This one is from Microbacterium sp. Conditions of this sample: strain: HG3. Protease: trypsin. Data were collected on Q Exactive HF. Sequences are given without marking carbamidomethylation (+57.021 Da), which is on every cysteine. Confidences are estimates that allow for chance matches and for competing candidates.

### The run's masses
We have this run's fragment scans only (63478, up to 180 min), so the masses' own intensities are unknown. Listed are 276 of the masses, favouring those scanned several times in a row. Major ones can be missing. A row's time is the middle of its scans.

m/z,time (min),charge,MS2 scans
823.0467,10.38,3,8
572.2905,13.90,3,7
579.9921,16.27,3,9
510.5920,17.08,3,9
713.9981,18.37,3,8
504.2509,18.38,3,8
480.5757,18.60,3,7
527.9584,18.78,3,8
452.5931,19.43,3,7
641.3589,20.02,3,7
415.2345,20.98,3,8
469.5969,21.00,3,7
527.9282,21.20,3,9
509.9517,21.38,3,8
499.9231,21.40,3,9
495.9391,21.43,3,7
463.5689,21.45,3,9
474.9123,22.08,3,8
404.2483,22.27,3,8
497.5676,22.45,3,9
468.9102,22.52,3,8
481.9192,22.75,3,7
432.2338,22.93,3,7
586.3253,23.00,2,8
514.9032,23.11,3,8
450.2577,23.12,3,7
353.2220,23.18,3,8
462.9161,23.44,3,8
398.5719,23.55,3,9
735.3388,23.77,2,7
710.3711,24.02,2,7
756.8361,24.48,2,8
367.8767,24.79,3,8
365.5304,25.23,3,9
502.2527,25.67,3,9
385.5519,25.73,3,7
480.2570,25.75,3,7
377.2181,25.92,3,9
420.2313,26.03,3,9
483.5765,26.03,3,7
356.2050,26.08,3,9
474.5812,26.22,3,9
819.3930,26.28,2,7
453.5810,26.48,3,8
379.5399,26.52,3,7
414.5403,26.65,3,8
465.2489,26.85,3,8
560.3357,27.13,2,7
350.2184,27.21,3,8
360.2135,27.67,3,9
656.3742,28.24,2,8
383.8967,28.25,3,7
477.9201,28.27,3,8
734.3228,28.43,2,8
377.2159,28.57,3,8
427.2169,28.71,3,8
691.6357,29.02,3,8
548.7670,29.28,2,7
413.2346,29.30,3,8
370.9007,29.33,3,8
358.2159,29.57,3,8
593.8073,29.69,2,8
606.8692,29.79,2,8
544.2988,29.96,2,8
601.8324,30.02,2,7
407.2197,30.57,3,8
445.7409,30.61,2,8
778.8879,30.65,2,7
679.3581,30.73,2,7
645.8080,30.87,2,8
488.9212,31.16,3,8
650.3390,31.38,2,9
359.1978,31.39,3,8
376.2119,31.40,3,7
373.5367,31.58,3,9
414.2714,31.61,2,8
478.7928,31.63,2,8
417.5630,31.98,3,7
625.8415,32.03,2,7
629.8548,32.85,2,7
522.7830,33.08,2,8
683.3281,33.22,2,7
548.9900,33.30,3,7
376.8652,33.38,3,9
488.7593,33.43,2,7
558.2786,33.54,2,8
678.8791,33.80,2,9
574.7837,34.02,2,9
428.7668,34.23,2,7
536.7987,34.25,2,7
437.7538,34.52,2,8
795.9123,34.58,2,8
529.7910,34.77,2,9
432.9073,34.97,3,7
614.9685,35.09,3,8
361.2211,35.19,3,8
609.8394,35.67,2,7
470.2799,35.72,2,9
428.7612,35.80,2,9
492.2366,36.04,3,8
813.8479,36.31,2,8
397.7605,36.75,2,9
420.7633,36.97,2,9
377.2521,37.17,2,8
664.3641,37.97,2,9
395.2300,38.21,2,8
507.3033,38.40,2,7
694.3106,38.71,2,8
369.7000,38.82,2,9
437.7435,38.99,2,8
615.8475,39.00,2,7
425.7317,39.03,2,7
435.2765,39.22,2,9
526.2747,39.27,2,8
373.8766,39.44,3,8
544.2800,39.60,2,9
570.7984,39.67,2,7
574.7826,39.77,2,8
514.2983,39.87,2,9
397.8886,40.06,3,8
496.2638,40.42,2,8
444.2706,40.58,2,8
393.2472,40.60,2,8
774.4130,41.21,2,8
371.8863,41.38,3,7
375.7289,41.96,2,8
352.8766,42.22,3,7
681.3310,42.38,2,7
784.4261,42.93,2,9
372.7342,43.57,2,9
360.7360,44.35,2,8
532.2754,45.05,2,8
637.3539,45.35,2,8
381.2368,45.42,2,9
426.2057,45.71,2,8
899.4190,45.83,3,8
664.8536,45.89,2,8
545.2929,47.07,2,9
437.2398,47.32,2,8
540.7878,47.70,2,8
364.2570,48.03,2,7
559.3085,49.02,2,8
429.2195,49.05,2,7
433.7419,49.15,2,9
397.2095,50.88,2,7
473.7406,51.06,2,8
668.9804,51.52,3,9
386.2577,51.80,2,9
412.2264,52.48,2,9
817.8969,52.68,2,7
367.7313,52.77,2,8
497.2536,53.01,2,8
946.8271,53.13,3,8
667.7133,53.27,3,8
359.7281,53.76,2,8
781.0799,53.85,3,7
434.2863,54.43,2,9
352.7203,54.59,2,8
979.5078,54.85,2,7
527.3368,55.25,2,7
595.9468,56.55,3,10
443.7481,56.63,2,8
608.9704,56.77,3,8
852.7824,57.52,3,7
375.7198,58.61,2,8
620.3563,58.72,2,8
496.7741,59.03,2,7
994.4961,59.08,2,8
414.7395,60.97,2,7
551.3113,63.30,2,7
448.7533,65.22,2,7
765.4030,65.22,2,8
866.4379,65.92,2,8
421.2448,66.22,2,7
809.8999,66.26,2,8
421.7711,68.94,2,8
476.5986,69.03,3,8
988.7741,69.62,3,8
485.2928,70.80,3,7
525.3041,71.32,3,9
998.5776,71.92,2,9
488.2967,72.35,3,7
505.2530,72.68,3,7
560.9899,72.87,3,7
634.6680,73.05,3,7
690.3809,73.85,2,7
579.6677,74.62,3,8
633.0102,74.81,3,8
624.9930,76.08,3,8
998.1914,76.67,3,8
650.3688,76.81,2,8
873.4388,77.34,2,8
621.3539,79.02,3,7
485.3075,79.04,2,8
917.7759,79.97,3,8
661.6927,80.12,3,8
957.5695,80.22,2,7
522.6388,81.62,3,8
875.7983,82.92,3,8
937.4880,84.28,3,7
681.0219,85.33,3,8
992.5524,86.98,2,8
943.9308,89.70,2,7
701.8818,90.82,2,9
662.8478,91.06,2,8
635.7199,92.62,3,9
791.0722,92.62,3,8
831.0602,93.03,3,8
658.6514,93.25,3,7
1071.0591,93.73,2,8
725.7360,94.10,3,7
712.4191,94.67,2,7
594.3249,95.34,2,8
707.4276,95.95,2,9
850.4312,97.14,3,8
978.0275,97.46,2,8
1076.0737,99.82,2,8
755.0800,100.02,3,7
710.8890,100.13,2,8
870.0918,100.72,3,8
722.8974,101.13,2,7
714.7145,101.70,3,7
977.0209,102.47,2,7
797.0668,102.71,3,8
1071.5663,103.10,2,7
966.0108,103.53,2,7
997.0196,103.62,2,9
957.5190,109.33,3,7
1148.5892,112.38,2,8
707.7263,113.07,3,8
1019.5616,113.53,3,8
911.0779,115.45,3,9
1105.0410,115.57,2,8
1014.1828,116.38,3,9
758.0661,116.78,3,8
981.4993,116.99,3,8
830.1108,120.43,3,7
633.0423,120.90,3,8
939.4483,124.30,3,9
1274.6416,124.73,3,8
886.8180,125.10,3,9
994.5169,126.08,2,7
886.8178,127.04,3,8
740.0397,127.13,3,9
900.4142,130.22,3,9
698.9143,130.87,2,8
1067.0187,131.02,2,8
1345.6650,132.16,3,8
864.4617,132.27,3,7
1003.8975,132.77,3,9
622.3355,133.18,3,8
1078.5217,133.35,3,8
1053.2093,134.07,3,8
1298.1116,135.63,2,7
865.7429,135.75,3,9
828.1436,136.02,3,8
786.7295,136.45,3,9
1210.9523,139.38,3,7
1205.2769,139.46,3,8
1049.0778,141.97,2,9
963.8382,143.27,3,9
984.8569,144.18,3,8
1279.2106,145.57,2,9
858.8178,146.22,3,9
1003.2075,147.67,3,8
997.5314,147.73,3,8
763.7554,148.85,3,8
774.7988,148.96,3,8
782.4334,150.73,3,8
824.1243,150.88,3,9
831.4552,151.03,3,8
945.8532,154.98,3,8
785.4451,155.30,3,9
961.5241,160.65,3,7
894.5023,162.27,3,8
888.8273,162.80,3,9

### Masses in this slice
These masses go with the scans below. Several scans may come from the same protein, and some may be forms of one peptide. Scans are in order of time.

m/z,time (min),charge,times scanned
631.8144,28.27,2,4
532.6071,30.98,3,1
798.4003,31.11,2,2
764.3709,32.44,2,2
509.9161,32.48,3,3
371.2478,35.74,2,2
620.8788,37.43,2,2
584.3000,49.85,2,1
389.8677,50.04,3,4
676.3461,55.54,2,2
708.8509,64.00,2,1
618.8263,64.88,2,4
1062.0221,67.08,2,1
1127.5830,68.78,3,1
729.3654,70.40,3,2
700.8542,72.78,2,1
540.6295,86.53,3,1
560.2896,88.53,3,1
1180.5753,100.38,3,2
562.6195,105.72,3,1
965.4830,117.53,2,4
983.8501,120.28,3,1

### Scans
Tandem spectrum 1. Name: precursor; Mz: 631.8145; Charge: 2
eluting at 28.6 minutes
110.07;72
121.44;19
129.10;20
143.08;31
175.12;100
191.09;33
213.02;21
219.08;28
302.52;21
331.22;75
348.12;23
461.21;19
Ions assigned: {"175.12": "y1", "191.09": "a2", "219.08": "b2", "331.22": "y2", "348.12": "b3", "461.21": "b4"}
Putative peptide: SMELLNEDRR
Confidence: 99%

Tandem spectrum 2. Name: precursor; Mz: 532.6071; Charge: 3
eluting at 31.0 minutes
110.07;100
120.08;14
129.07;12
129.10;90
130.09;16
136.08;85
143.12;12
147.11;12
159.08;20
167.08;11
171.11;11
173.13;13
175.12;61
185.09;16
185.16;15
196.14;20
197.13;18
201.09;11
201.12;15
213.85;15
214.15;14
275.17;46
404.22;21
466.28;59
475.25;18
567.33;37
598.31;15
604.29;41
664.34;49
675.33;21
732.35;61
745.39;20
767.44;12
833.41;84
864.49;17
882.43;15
Ions assigned: {"129.07": "int GA", "129.10": "y1-H2O", "130.09": "y1-NH3", "136.08": "immonium Y", "143.12": "int VA-CO", "147.11": "y1", "159.08": "int AS", "171.11": "int VA", "201.09": "int AE", "201.12": "y2-NH3", "275.17": "y3", "404.22": "y4", "475.25": "y5", "604.29": "y6", "664.34": "b6", "675.33": "y7", "732.35": "y8", "745.39": "b7-H2O", "833.41": "y9"}
Putative peptide: DKVASYVTGAEAEGAK
Confidence: 90%

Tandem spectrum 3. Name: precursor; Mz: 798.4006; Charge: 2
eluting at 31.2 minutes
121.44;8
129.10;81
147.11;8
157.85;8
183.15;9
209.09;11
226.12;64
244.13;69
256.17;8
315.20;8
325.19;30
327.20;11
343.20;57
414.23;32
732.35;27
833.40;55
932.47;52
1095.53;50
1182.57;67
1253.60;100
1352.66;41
The same neutral mass as scan 2, at another charge and at about the same time. Recurring here: scan 2's y1, y8 and y9.
Ions assigned: {"129.10": "y1-H2O", "147.11": "y1", "226.12": "b2-H2O", "244.13": "b2", "315.20": "a3", "325.19": "b3-H2O", "343.20": "b3", "414.23": "b4", "732.35": "y8", "833.40": "y9", "932.47": "y10", "1095.53": "y11", "1182.57": "y12", "1253.60": "y13", "1352.66": "y14"}
Putative peptide: DKVASYVTGAEAEGAK
Confidence: 99%

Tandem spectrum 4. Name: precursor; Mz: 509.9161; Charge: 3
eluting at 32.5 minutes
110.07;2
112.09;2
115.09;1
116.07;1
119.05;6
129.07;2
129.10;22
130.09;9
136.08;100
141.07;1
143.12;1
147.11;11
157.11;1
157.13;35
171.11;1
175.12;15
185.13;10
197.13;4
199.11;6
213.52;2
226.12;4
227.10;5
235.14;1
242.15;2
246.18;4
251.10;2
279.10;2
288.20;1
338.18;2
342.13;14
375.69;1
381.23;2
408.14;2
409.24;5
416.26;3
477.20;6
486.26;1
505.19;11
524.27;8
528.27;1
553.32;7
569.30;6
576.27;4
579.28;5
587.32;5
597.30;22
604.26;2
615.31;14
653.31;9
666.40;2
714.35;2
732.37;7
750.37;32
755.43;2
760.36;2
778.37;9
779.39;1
Ions assigned: {"112.09": "immonium R-NH3", "129.10": "y1-H2O", "130.09": "y1-NH3", "136.08": "immonium Y", "147.11": "y1", "199.11": "int PE-CO", "227.10": "int PE", "246.18": "y2", "251.10": "int SY", "279.10": "int DY", "342.13": "int PED", "375.69": "y6++", "381.23": "b3-H2O", "408.14": "int EDY", "409.24": "y3", "477.20": "int ESYP", "486.26": "int IRES", "505.19": "int YPED", "524.27": "y4", "528.27": "b4", "587.32": "a5", "597.30": "b5-H2O", "604.26": "int PEDYV", "615.31": "b5", "653.31": "y5", "750.37": "y6", "760.36": "b6-H2O", "778.37": "b6"}
Putative peptide: EIRESYPEDYVK
Confidence: 99%

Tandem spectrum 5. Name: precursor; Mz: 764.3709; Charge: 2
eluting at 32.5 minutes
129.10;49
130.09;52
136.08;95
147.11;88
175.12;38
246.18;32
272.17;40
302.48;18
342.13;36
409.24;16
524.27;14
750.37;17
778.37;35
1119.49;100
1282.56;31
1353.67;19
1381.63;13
The same neutral mass as scan 4, at another charge and at about the same time. Shared peaks include scan 4's b6, y1, y2, y3, y4 and y6.
Ions assigned: {"129.10": "y1-H2O", "130.09": "y1-NH3", "136.08": "immonium Y", "147.11": "y1", "246.18": "y2", "342.13": "int PED", "409.24": "y3", "524.27": "y4", "750.37": "y6", "778.37": "b6", "1119.49": "b9", "1282.56": "b10", "1381.63": "b11"}
Putative peptide: EIRESYPEDYVK
Confidence: 90%

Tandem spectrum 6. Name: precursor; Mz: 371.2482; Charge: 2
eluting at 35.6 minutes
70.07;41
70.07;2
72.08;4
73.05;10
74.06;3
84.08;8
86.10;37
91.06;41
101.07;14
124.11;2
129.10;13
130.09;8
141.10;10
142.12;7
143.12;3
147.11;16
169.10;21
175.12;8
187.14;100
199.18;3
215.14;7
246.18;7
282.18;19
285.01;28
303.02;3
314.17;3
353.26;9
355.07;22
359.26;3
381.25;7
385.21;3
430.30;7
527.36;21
Ions assigned: {"70.07": "immonium P", "72.08": "immonium V", "74.06": "a1", "84.08": "immonium K-NH3", "86.10": "immonium L/I", "129.10": "y1-H2O", "130.09": "y1-NH3", "141.10": "int PA-CO", "147.11": "y1", "169.10": "int PA", "187.14": "a2", "215.14": "b2", "246.18": "y2", "282.18": "int IPA", "359.26": "y3", "381.25": "int PALV", "430.30": "y4", "527.36": "y5"}
Putative peptide: TIPALVK
Confidence: 99%

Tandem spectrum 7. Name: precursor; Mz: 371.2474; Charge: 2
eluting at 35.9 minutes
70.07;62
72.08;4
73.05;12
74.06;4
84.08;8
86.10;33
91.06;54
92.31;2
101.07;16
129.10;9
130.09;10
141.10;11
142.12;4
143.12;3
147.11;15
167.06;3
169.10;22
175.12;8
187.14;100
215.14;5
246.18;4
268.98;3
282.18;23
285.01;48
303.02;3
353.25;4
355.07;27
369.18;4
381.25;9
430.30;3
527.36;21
The same precursor as scan 6 and at about the same time. The peaks in common include that scan's b2, y1, y2, y4 and y5.
Ions assigned: {"70.07": "immonium P", "72.08": "immonium V", "74.06": "a1", "84.08": "immonium K-NH3", "86.10": "immonium L/I", "129.10": "y1-H2O", "130.09": "y1-NH3", "141.10": "int PA-CO", "147.11": "y1", "169.10": "int PA", "187.14": "a2", "215.14": "b2", "246.18": "y2", "282.18": "int IPA", "381.25": "int PALV", "430.30": "y4", "527.36": "y5"}
Putative peptide: TIPALVK
Confidence: 95%

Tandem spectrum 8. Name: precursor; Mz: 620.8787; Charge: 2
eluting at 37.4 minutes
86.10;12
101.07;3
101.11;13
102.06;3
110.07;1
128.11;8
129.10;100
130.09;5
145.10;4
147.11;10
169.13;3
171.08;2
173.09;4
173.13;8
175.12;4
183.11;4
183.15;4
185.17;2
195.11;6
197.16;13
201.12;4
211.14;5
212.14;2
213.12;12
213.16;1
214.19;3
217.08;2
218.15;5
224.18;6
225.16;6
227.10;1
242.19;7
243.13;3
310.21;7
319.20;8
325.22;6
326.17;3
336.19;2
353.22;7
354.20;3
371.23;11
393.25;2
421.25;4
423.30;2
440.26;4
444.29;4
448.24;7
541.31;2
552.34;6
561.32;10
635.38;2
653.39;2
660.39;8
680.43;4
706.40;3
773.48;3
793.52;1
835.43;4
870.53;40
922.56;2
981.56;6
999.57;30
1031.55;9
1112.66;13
Ions assigned: {"86.10": "immonium L/I", "101.11": "a1", "102.06": "immonium E", "129.10": "y1-H2O", "130.09": "y1-NH3", "145.10": "int TA-CO", "147.11": "y1", "173.09": "int TA", "183.15": "int PI-CO", "185.17": "int IV-CO", "201.12": "y2-NH3", "211.14": "int PI", "213.16": "int IV", "214.19": "a2", "218.15": "y2", "224.18": "b2-H2O", "225.16": "b2-NH3", "227.10": "int EP", "242.19": "b2", "243.13": "int IE", "310.21": "int PIV", "319.20": "y3", "353.22": "b3-H2O", "354.20": "b3-NH3", "371.23": "b3", "423.30": "int PIVL", "448.24": "y4", "552.34": "int PIVLE", "561.32": "y5", "653.39": "int PIVLET", "660.39": "y6", "680.43": "b6", "773.48": "y7", "793.52": "b7", "870.53": "y8", "922.56": "b8", "981.56": "y9-H2O", "999.57": "y9", "1112.66": "y10"}
Putative peptide: KIEPIVLETAK
Confidence: 99%

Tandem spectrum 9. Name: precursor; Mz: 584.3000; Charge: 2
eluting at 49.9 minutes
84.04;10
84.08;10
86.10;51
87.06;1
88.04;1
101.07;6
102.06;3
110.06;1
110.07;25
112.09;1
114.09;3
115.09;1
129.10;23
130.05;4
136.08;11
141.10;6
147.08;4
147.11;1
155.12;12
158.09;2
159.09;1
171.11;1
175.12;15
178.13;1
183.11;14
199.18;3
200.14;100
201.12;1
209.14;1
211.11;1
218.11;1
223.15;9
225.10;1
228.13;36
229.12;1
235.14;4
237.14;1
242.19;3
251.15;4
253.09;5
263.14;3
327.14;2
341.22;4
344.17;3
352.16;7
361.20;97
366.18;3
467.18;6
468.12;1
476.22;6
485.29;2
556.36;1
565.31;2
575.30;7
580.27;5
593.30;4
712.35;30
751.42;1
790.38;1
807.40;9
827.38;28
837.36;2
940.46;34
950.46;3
Ions assigned: {"86.10": "immonium L/I", "87.06": "a1", "88.04": "immonium D", "110.07": "immonium H", "112.09": "immonium R-NH3", "158.09": "y1-NH3", "159.09": "immonium W", "175.12": "y1", "200.14": "a2", "201.12": "int ID-CO", "209.14": "int HV-CO", "211.11": "b2-NH3", "225.10": "int DH-CO", "228.13": "b2", "229.12": "int ID", "237.14": "int HV", "253.09": "int DH", "341.22": "b3", "344.17": "y2-NH3", "361.20": "y2", "366.18": "int IDH", "467.18": "int DHVD", "476.22": "y3", "565.31": "a5", "575.30": "y4", "593.30": "b5", "712.35": "y5", "790.38": "b7-NH3", "807.40": "b7", "827.38": "y6", "940.46": "y7"}
Putative peptide: NIIDHVDWR
Confidence: 99%

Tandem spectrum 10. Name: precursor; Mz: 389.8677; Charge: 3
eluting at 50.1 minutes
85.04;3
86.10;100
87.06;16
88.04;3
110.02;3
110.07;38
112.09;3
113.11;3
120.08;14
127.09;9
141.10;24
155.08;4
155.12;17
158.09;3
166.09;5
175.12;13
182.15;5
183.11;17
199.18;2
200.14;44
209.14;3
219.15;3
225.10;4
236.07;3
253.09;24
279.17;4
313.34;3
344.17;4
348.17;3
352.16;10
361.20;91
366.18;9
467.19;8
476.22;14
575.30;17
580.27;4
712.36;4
The same neutral mass as scan 9, in a different charge state and at about the same time. Shared peaks include that scan's y1, y2, y3, y4 and y5.
Ions assigned: {"86.10": "immonium L/I", "87.06": "a1", "88.04": "immonium D", "110.07": "immonium H", "112.09": "immonium R-NH3", "158.09": "y1-NH3", "175.12": "y1", "200.14": "a2", "225.10": "int DH-CO", "253.09": "int DH", "344.17": "y2-NH3", "348.17": "y5-NH3++", "352.16": "int DHV", "361.20": "y2", "366.18": "int IDH", "467.19": "int DHVD", "476.22": "y3", "575.30": "y4", "712.36": "y5"}
Putative peptide: NIIDHVDWR
Confidence: 99%

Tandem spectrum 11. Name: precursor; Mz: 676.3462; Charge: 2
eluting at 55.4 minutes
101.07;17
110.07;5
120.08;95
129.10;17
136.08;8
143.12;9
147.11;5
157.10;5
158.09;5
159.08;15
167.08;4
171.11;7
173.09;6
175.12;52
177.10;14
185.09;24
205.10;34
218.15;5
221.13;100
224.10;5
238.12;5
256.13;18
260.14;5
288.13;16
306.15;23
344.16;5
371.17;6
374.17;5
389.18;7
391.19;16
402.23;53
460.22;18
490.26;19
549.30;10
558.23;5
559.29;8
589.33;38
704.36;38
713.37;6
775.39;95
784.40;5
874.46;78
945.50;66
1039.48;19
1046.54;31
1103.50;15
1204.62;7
Ions assigned: {"120.08": "immonium F", "143.12": "int AV-CO", "158.09": "y1-NH3", "159.08": "int GT", "171.11": "int AV", "173.09": "int TA", "175.12": "y1", "177.10": "a2", "205.10": "b2", "288.13": "b3-H2O", "306.15": "b3", "374.17": "y3-NH3", "389.18": "b4-H2O", "391.19": "y3", "460.22": "b5-H2O", "490.26": "y4", "559.29": "b6-H2O", "589.33": "y5", "704.36": "y6", "775.39": "y7", "874.46": "y8", "945.50": "y9", "1046.54": "y10", "1204.62": "y12"}
Putative peptide: FGTTAVADVVTDR
Confidence: 99%

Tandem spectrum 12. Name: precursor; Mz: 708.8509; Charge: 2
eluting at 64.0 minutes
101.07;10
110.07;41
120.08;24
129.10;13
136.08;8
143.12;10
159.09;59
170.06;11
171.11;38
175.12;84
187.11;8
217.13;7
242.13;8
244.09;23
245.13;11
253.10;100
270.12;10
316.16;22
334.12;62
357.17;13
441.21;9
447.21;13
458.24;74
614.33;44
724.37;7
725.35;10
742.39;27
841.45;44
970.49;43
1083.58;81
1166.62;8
Ions assigned: {"101.07": "immonium Q", "159.09": "immonium W", "175.12": "y1", "270.12": "b2-CH4SO", "334.12": "b2", "441.21": "y4-NH3", "447.21": "b3", "458.24": "y4", "614.33": "y6", "724.37": "y7-H2O", "725.35": "y7-NH3", "742.39": "y7", "841.45": "y8", "970.49": "y9", "1083.58": "y10", "1166.62": "y11-CH4SO"}
Putative peptide: WM[Oxidation]IEVQGVPADR
Confidence: 99%

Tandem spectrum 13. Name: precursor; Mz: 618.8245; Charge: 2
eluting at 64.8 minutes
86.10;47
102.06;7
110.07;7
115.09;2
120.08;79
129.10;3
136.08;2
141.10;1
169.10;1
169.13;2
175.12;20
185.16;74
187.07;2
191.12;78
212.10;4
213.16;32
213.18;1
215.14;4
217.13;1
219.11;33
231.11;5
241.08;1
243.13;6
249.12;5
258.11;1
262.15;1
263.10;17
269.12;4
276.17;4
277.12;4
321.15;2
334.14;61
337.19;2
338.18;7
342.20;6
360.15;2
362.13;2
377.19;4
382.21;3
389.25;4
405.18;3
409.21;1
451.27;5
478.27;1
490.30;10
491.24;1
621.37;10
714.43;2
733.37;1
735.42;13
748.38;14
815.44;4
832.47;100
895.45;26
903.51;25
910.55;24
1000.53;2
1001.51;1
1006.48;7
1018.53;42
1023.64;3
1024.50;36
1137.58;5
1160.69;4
Ions assigned: {"86.10": "immonium L/I", "120.08": "immonium F", "136.08": "immonium Y", "141.10": "int AP-CO", "169.10": "int AP", "175.12": "y1", "187.07": "int DA", "191.12": "a2", "212.10": "int PN", "219.11": "b2", "263.10": "int FD", "269.12": "int PNG", "321.15": "y2-NH3", "334.14": "b3", "338.18": "y2", "382.21": "int PNGL", "405.18": "b4", "451.27": "y3", "621.37": "y5", "735.42": "y6", "815.44": "y7-NH3", "832.47": "y7", "903.51": "y8", "1000.53": "y9-H2O", "1001.51": "y9-NH3", "1018.53": "y9"}
Putative peptide: AFDAPNGLLYR
Confidence: 99%
Apparently also in the isolation window: VLEFEETLTR, 2+, precursor 618.83. Ions: b2 213.16, y2 276.17, b3 342.20, y3 389.25, y4 490.30, y6 748.38, y7 895.45, y8 1024.50, y9 1137.58

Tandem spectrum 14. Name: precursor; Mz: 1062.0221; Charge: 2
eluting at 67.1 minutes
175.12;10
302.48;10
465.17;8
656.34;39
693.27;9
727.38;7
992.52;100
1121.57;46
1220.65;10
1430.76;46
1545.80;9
Ions assigned: {"175.12": "y1", "465.17": "b4", "656.34": "y6", "693.27": "b6", "727.38": "y7", "992.52": "y10", "1121.57": "y11", "1220.65": "y12", "1430.76": "y14", "1545.80": "y15"}
Putative peptide: TTDM[Oxidation]IDPLVEPPAAPPTADR
Confidence: 90%

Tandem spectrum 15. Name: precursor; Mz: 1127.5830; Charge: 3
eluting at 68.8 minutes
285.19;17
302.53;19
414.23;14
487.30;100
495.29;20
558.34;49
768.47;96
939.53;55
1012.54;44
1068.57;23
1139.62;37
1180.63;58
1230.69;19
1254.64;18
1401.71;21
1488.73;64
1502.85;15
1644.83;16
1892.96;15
Ions assigned: {"414.23": "b5", "487.30": "y4", "495.29": "b6-H2O", "558.34": "y5", "768.47": "y7", "939.53": "y9", "1012.54": "b10", "1068.57": "y10", "1139.62": "y11", "1180.63": "b12", "1254.64": "y12", "1401.71": "y13", "1488.73": "y14", "1644.83": "y16", "1892.96": "b20"}
Putative peptide: AAGLTVEDVRPAPGPAYAGVSFDAEGNPIAPSKR
Confidence: 90%

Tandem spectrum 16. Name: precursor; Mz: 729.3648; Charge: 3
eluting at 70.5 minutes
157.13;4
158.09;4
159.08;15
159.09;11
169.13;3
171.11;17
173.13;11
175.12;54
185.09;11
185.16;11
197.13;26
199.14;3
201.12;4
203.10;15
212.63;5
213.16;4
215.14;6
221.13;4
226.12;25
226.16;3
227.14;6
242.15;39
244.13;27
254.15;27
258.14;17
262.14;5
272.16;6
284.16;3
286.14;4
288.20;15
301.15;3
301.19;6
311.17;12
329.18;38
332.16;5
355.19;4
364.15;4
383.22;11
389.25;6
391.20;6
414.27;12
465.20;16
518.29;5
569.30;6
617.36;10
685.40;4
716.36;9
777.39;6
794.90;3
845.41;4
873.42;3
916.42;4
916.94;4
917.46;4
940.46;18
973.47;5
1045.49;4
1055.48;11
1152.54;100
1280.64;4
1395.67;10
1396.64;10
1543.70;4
Ions assigned: {"158.09": "y1-NH3", "159.08": "b2", "171.11": "int LG", "173.13": "int SL-CO", "175.12": "y1", "185.09": "int TT-H2O", "197.13": "int IT-H2O", "201.12": "int SL", "203.10": "int TT", "215.14": "int IT", "226.16": "int KP", "244.13": "int DK", "254.15": "b3-H2O", "258.14": "int SLG", "272.16": "b3", "288.20": "y2", "301.19": "a4", "311.17": "b4-H2O", "329.18": "b4", "364.15": "int TFD", "389.25": "y3", "391.20": "int FDK", "465.20": "int TTFD", "518.29": "y4", "617.36": "y5", "777.39": "y6", "940.46": "y7", "1055.48": "y8", "1152.54": "y9", "1280.64": "y10", "1395.67": "y11"}
Putative peptide: ASLGITTFDKPDYCVETLR
Confidence: 99%
Apparently also in the isolation window: AAVLEDLGRTDEAEFWAHR, 3+, precursor 729.36. Ions: b3 242.15, y3 383.22, y4 569.30, y5 716.36, y6 845.41, y8 1045.49

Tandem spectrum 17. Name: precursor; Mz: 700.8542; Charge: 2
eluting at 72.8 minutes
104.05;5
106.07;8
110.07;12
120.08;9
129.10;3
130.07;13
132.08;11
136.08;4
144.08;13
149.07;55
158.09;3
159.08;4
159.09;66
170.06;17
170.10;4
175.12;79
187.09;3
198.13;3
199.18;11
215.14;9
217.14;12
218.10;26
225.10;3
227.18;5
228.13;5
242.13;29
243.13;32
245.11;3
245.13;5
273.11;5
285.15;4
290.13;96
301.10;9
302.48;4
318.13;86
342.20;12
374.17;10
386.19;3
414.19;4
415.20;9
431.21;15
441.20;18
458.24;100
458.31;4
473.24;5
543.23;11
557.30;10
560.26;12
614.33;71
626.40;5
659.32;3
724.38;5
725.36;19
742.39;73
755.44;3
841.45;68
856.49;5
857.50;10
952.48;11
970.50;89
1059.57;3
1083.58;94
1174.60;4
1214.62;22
Against scan 12, this peptide measures about 15.99 Da lighter. Recurring here: that scan's y1, y4, y6, y7, y8, y9 and y10. Moved by the same mass: that scan's b2 to 318.13, b3 to 431.21.
Ions assigned: {"104.05": "immonium M", "158.09": "y1-NH3", "159.09": "immonium W", "175.12": "y1", "215.14": "int IE-CO", "217.14": "int MI-CO", "228.13": "int VQ", "243.13": "int IE", "245.13": "int MI", "285.15": "int VQG", "290.13": "a2", "318.13": "b2", "342.20": "int IEV", "374.17": "int MIE", "431.21": "b3", "441.20": "y4-NH3", "458.24": "y4", "473.24": "int MIEV", "557.30": "y5", "560.26": "b4", "614.33": "y6", "724.38": "y7-H2O", "725.36": "y7-NH3", "742.39": "y7", "841.45": "y8", "952.48": "y9-H2O", "970.50": "y9", "1083.58": "y10", "1214.62": "y11"}
Putative peptide: WMIEVQGVPADR
Confidence: 99%

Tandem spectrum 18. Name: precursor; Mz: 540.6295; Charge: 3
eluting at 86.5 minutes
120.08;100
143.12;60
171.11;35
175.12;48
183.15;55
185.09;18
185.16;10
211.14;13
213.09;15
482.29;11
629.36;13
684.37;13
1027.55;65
Ions assigned: {"120.08": "immonium F", "143.12": "a2", "171.11": "b2", "175.12": "y1", "183.15": "int PL-CO", "185.09": "int DP-CO", "211.14": "int PL", "213.09": "int DP", "482.29": "y4", "629.36": "y5", "1027.55": "y9"}
Putative peptide: VADPPLPGMIFHLGR
Confidence: 90%

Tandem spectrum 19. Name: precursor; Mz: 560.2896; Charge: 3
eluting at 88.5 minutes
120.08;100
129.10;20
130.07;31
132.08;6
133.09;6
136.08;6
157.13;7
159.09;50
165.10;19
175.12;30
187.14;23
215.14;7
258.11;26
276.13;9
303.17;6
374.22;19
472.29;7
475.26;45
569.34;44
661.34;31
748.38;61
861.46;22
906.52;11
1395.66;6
Ions assigned: {"120.08": "immonium F", "159.09": "immonium W", "175.12": "y1", "258.11": "int AGE", "276.13": "b2", "303.17": "y2", "374.22": "y3", "475.26": "y4", "661.34": "y5", "748.38": "y6", "861.46": "y7"}
Putative peptide: FQTAGEALLSWTAQR
Confidence: 99%

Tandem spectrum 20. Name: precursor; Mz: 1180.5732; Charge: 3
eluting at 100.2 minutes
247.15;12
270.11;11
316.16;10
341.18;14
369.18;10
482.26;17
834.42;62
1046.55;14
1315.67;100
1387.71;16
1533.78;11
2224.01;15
Ions assigned: {"247.15": "b2", "270.11": "int PGD", "316.16": "b3-H2O", "341.18": "int PVSG", "369.18": "y7++", "482.26": "int PGDVL", "834.42": "y8", "1046.55": "y10", "1315.67": "y13", "1533.78": "y15"}
Putative peptide: FVSLWSSAQERPSDDAEVFAPGDVLPVSGTSMR selected as M+2
Confidence: 55%

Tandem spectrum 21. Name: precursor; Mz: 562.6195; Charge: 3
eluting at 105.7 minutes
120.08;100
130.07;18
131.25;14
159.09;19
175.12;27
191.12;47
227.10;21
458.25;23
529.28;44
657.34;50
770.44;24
Ions assigned: {"120.08": "immonium F", "159.09": "immonium W", "175.12": "y1", "191.12": "a2", "227.10": "int PE", "458.25": "y3", "529.28": "y4", "657.34": "y5", "770.44": "y6"}
Putative peptide: AFADPEWVLQAPWR
Confidence: 90%

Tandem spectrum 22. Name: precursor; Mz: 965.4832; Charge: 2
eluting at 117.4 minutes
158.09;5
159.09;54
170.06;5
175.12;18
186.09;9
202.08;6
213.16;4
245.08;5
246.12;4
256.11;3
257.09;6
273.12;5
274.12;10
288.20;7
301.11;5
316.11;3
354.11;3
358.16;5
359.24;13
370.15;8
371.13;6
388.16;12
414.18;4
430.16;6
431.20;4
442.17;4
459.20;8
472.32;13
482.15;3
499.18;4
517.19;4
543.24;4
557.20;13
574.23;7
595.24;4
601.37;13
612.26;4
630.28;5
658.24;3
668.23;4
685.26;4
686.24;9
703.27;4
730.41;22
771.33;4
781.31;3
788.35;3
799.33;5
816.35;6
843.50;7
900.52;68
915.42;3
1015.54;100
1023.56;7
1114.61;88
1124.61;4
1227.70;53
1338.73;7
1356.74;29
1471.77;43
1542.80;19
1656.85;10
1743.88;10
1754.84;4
Ions assigned: {"158.09": "y1-NH3", "159.09": "immonium W", "175.12": "y1", "186.09": "int NA", "202.08": "int SN", "213.16": "int LV", "245.08": "int DE", "246.12": "a2", "256.11": "b2-H2O", "273.12": "int SNA", "274.12": "b2", "288.20": "y2", "301.11": "int NAD", "316.11": "int ADE", "358.16": "int DEL", "359.24": "y3", "370.15": "b3-H2O", "371.13": "b3-NH3", "388.16": "b3", "430.16": "int NADE", "431.20": "a4", "442.17": "b4-NH3", "459.20": "b4", "472.32": "y4", "557.20": "b5-NH3", "574.23": "b5", "601.37": "y5", "685.26": "b6-H2O", "686.24": "b6-NH3", "703.27": "b6", "730.41": "y6", "788.35": "a7", "799.33": "b7-NH3", "816.35": "b7", "843.50": "y7", "900.52": "y8", "915.42": "b8", "1015.54": "y9", "1114.61": "y10", "1227.70": "y11", "1338.73": "y12-H2O", "1356.74": "y12", "1471.77": "y13", "1542.80": "y14", "1656.85": "y15", "1743.88": "y16"}
Putative peptide: WSNADELVDGIEELAIR
Confidence: 99%

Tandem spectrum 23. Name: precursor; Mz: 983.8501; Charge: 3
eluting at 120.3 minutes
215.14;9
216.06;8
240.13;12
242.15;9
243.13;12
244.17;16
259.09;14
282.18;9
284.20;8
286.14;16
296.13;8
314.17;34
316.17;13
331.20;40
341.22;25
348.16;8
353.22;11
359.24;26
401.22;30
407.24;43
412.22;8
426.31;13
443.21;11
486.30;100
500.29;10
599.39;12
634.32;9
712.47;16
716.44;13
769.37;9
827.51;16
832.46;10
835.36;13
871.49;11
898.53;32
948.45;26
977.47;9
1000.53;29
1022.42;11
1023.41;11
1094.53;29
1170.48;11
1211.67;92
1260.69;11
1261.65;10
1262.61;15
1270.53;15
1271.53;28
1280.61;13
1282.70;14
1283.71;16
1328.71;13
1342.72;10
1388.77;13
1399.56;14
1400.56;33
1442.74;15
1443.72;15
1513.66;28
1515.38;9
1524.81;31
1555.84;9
Ions assigned: no assignments
Putative peptide: no peptide assigned

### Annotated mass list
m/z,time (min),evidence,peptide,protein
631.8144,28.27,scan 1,SMELLNEDRR,-
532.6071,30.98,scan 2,DKVASYVTGAEAEGAK,-
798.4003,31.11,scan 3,DKVASYVTGAEAEGAK,-
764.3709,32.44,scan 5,EIRESYPEDYVK,-
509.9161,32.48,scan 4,EIRESYPEDYVK,-
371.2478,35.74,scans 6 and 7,TIPALVK,DUF1990 domain-containing protein (A0A4Y4B5R6)
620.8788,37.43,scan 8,KIEPIVLETAK,-
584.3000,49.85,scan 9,NIIDHVDWR,-
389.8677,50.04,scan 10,NIIDHVDWR,-
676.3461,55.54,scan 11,FGTTAVADVVTDR,-
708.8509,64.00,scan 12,WM[Oxidation]IEVQGVPADR,-
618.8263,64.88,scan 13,AFDAPNGLLYR,DUF1990 domain-containing protein (A0A4Y4B5R6)
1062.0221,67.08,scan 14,TTDM[Oxidation]IDPLVEPPAAPPTADR,-
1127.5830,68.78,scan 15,AAGLTVEDVRPAPGPAYAGVSFDAEGNPIAPSKR,DUF1990 domain-containing protein (A0A4Y4B5R6)
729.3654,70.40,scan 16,ASLGITTFDKPDYCVETLR,-
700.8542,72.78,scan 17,WMIEVQGVPADR,-
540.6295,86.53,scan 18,VADPPLPGMIFHLGR,-
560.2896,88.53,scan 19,FQTAGEALLSWTAQR,DUF1990 domain-containing protein (A0A4Y4B5R6)
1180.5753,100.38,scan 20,FVSLWSSAQERPSDDAEVFAPGDVLPVSGTSMR selected as M+2 (uncertain),-
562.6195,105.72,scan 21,AFADPEWVLQAPWR,-
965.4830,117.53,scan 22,WSNADELVDGIEELAIR,-
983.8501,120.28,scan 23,unknown,-

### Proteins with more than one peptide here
- Scans 6, 7, 13, 15 and 19: 4 peptides of DUF1990 domain-containing protein (MLI01_09270, A0A4Y4B5R6, Microbacterium maritypicum). These scans cover residues 48-96 and 178-195 of its 217 residues.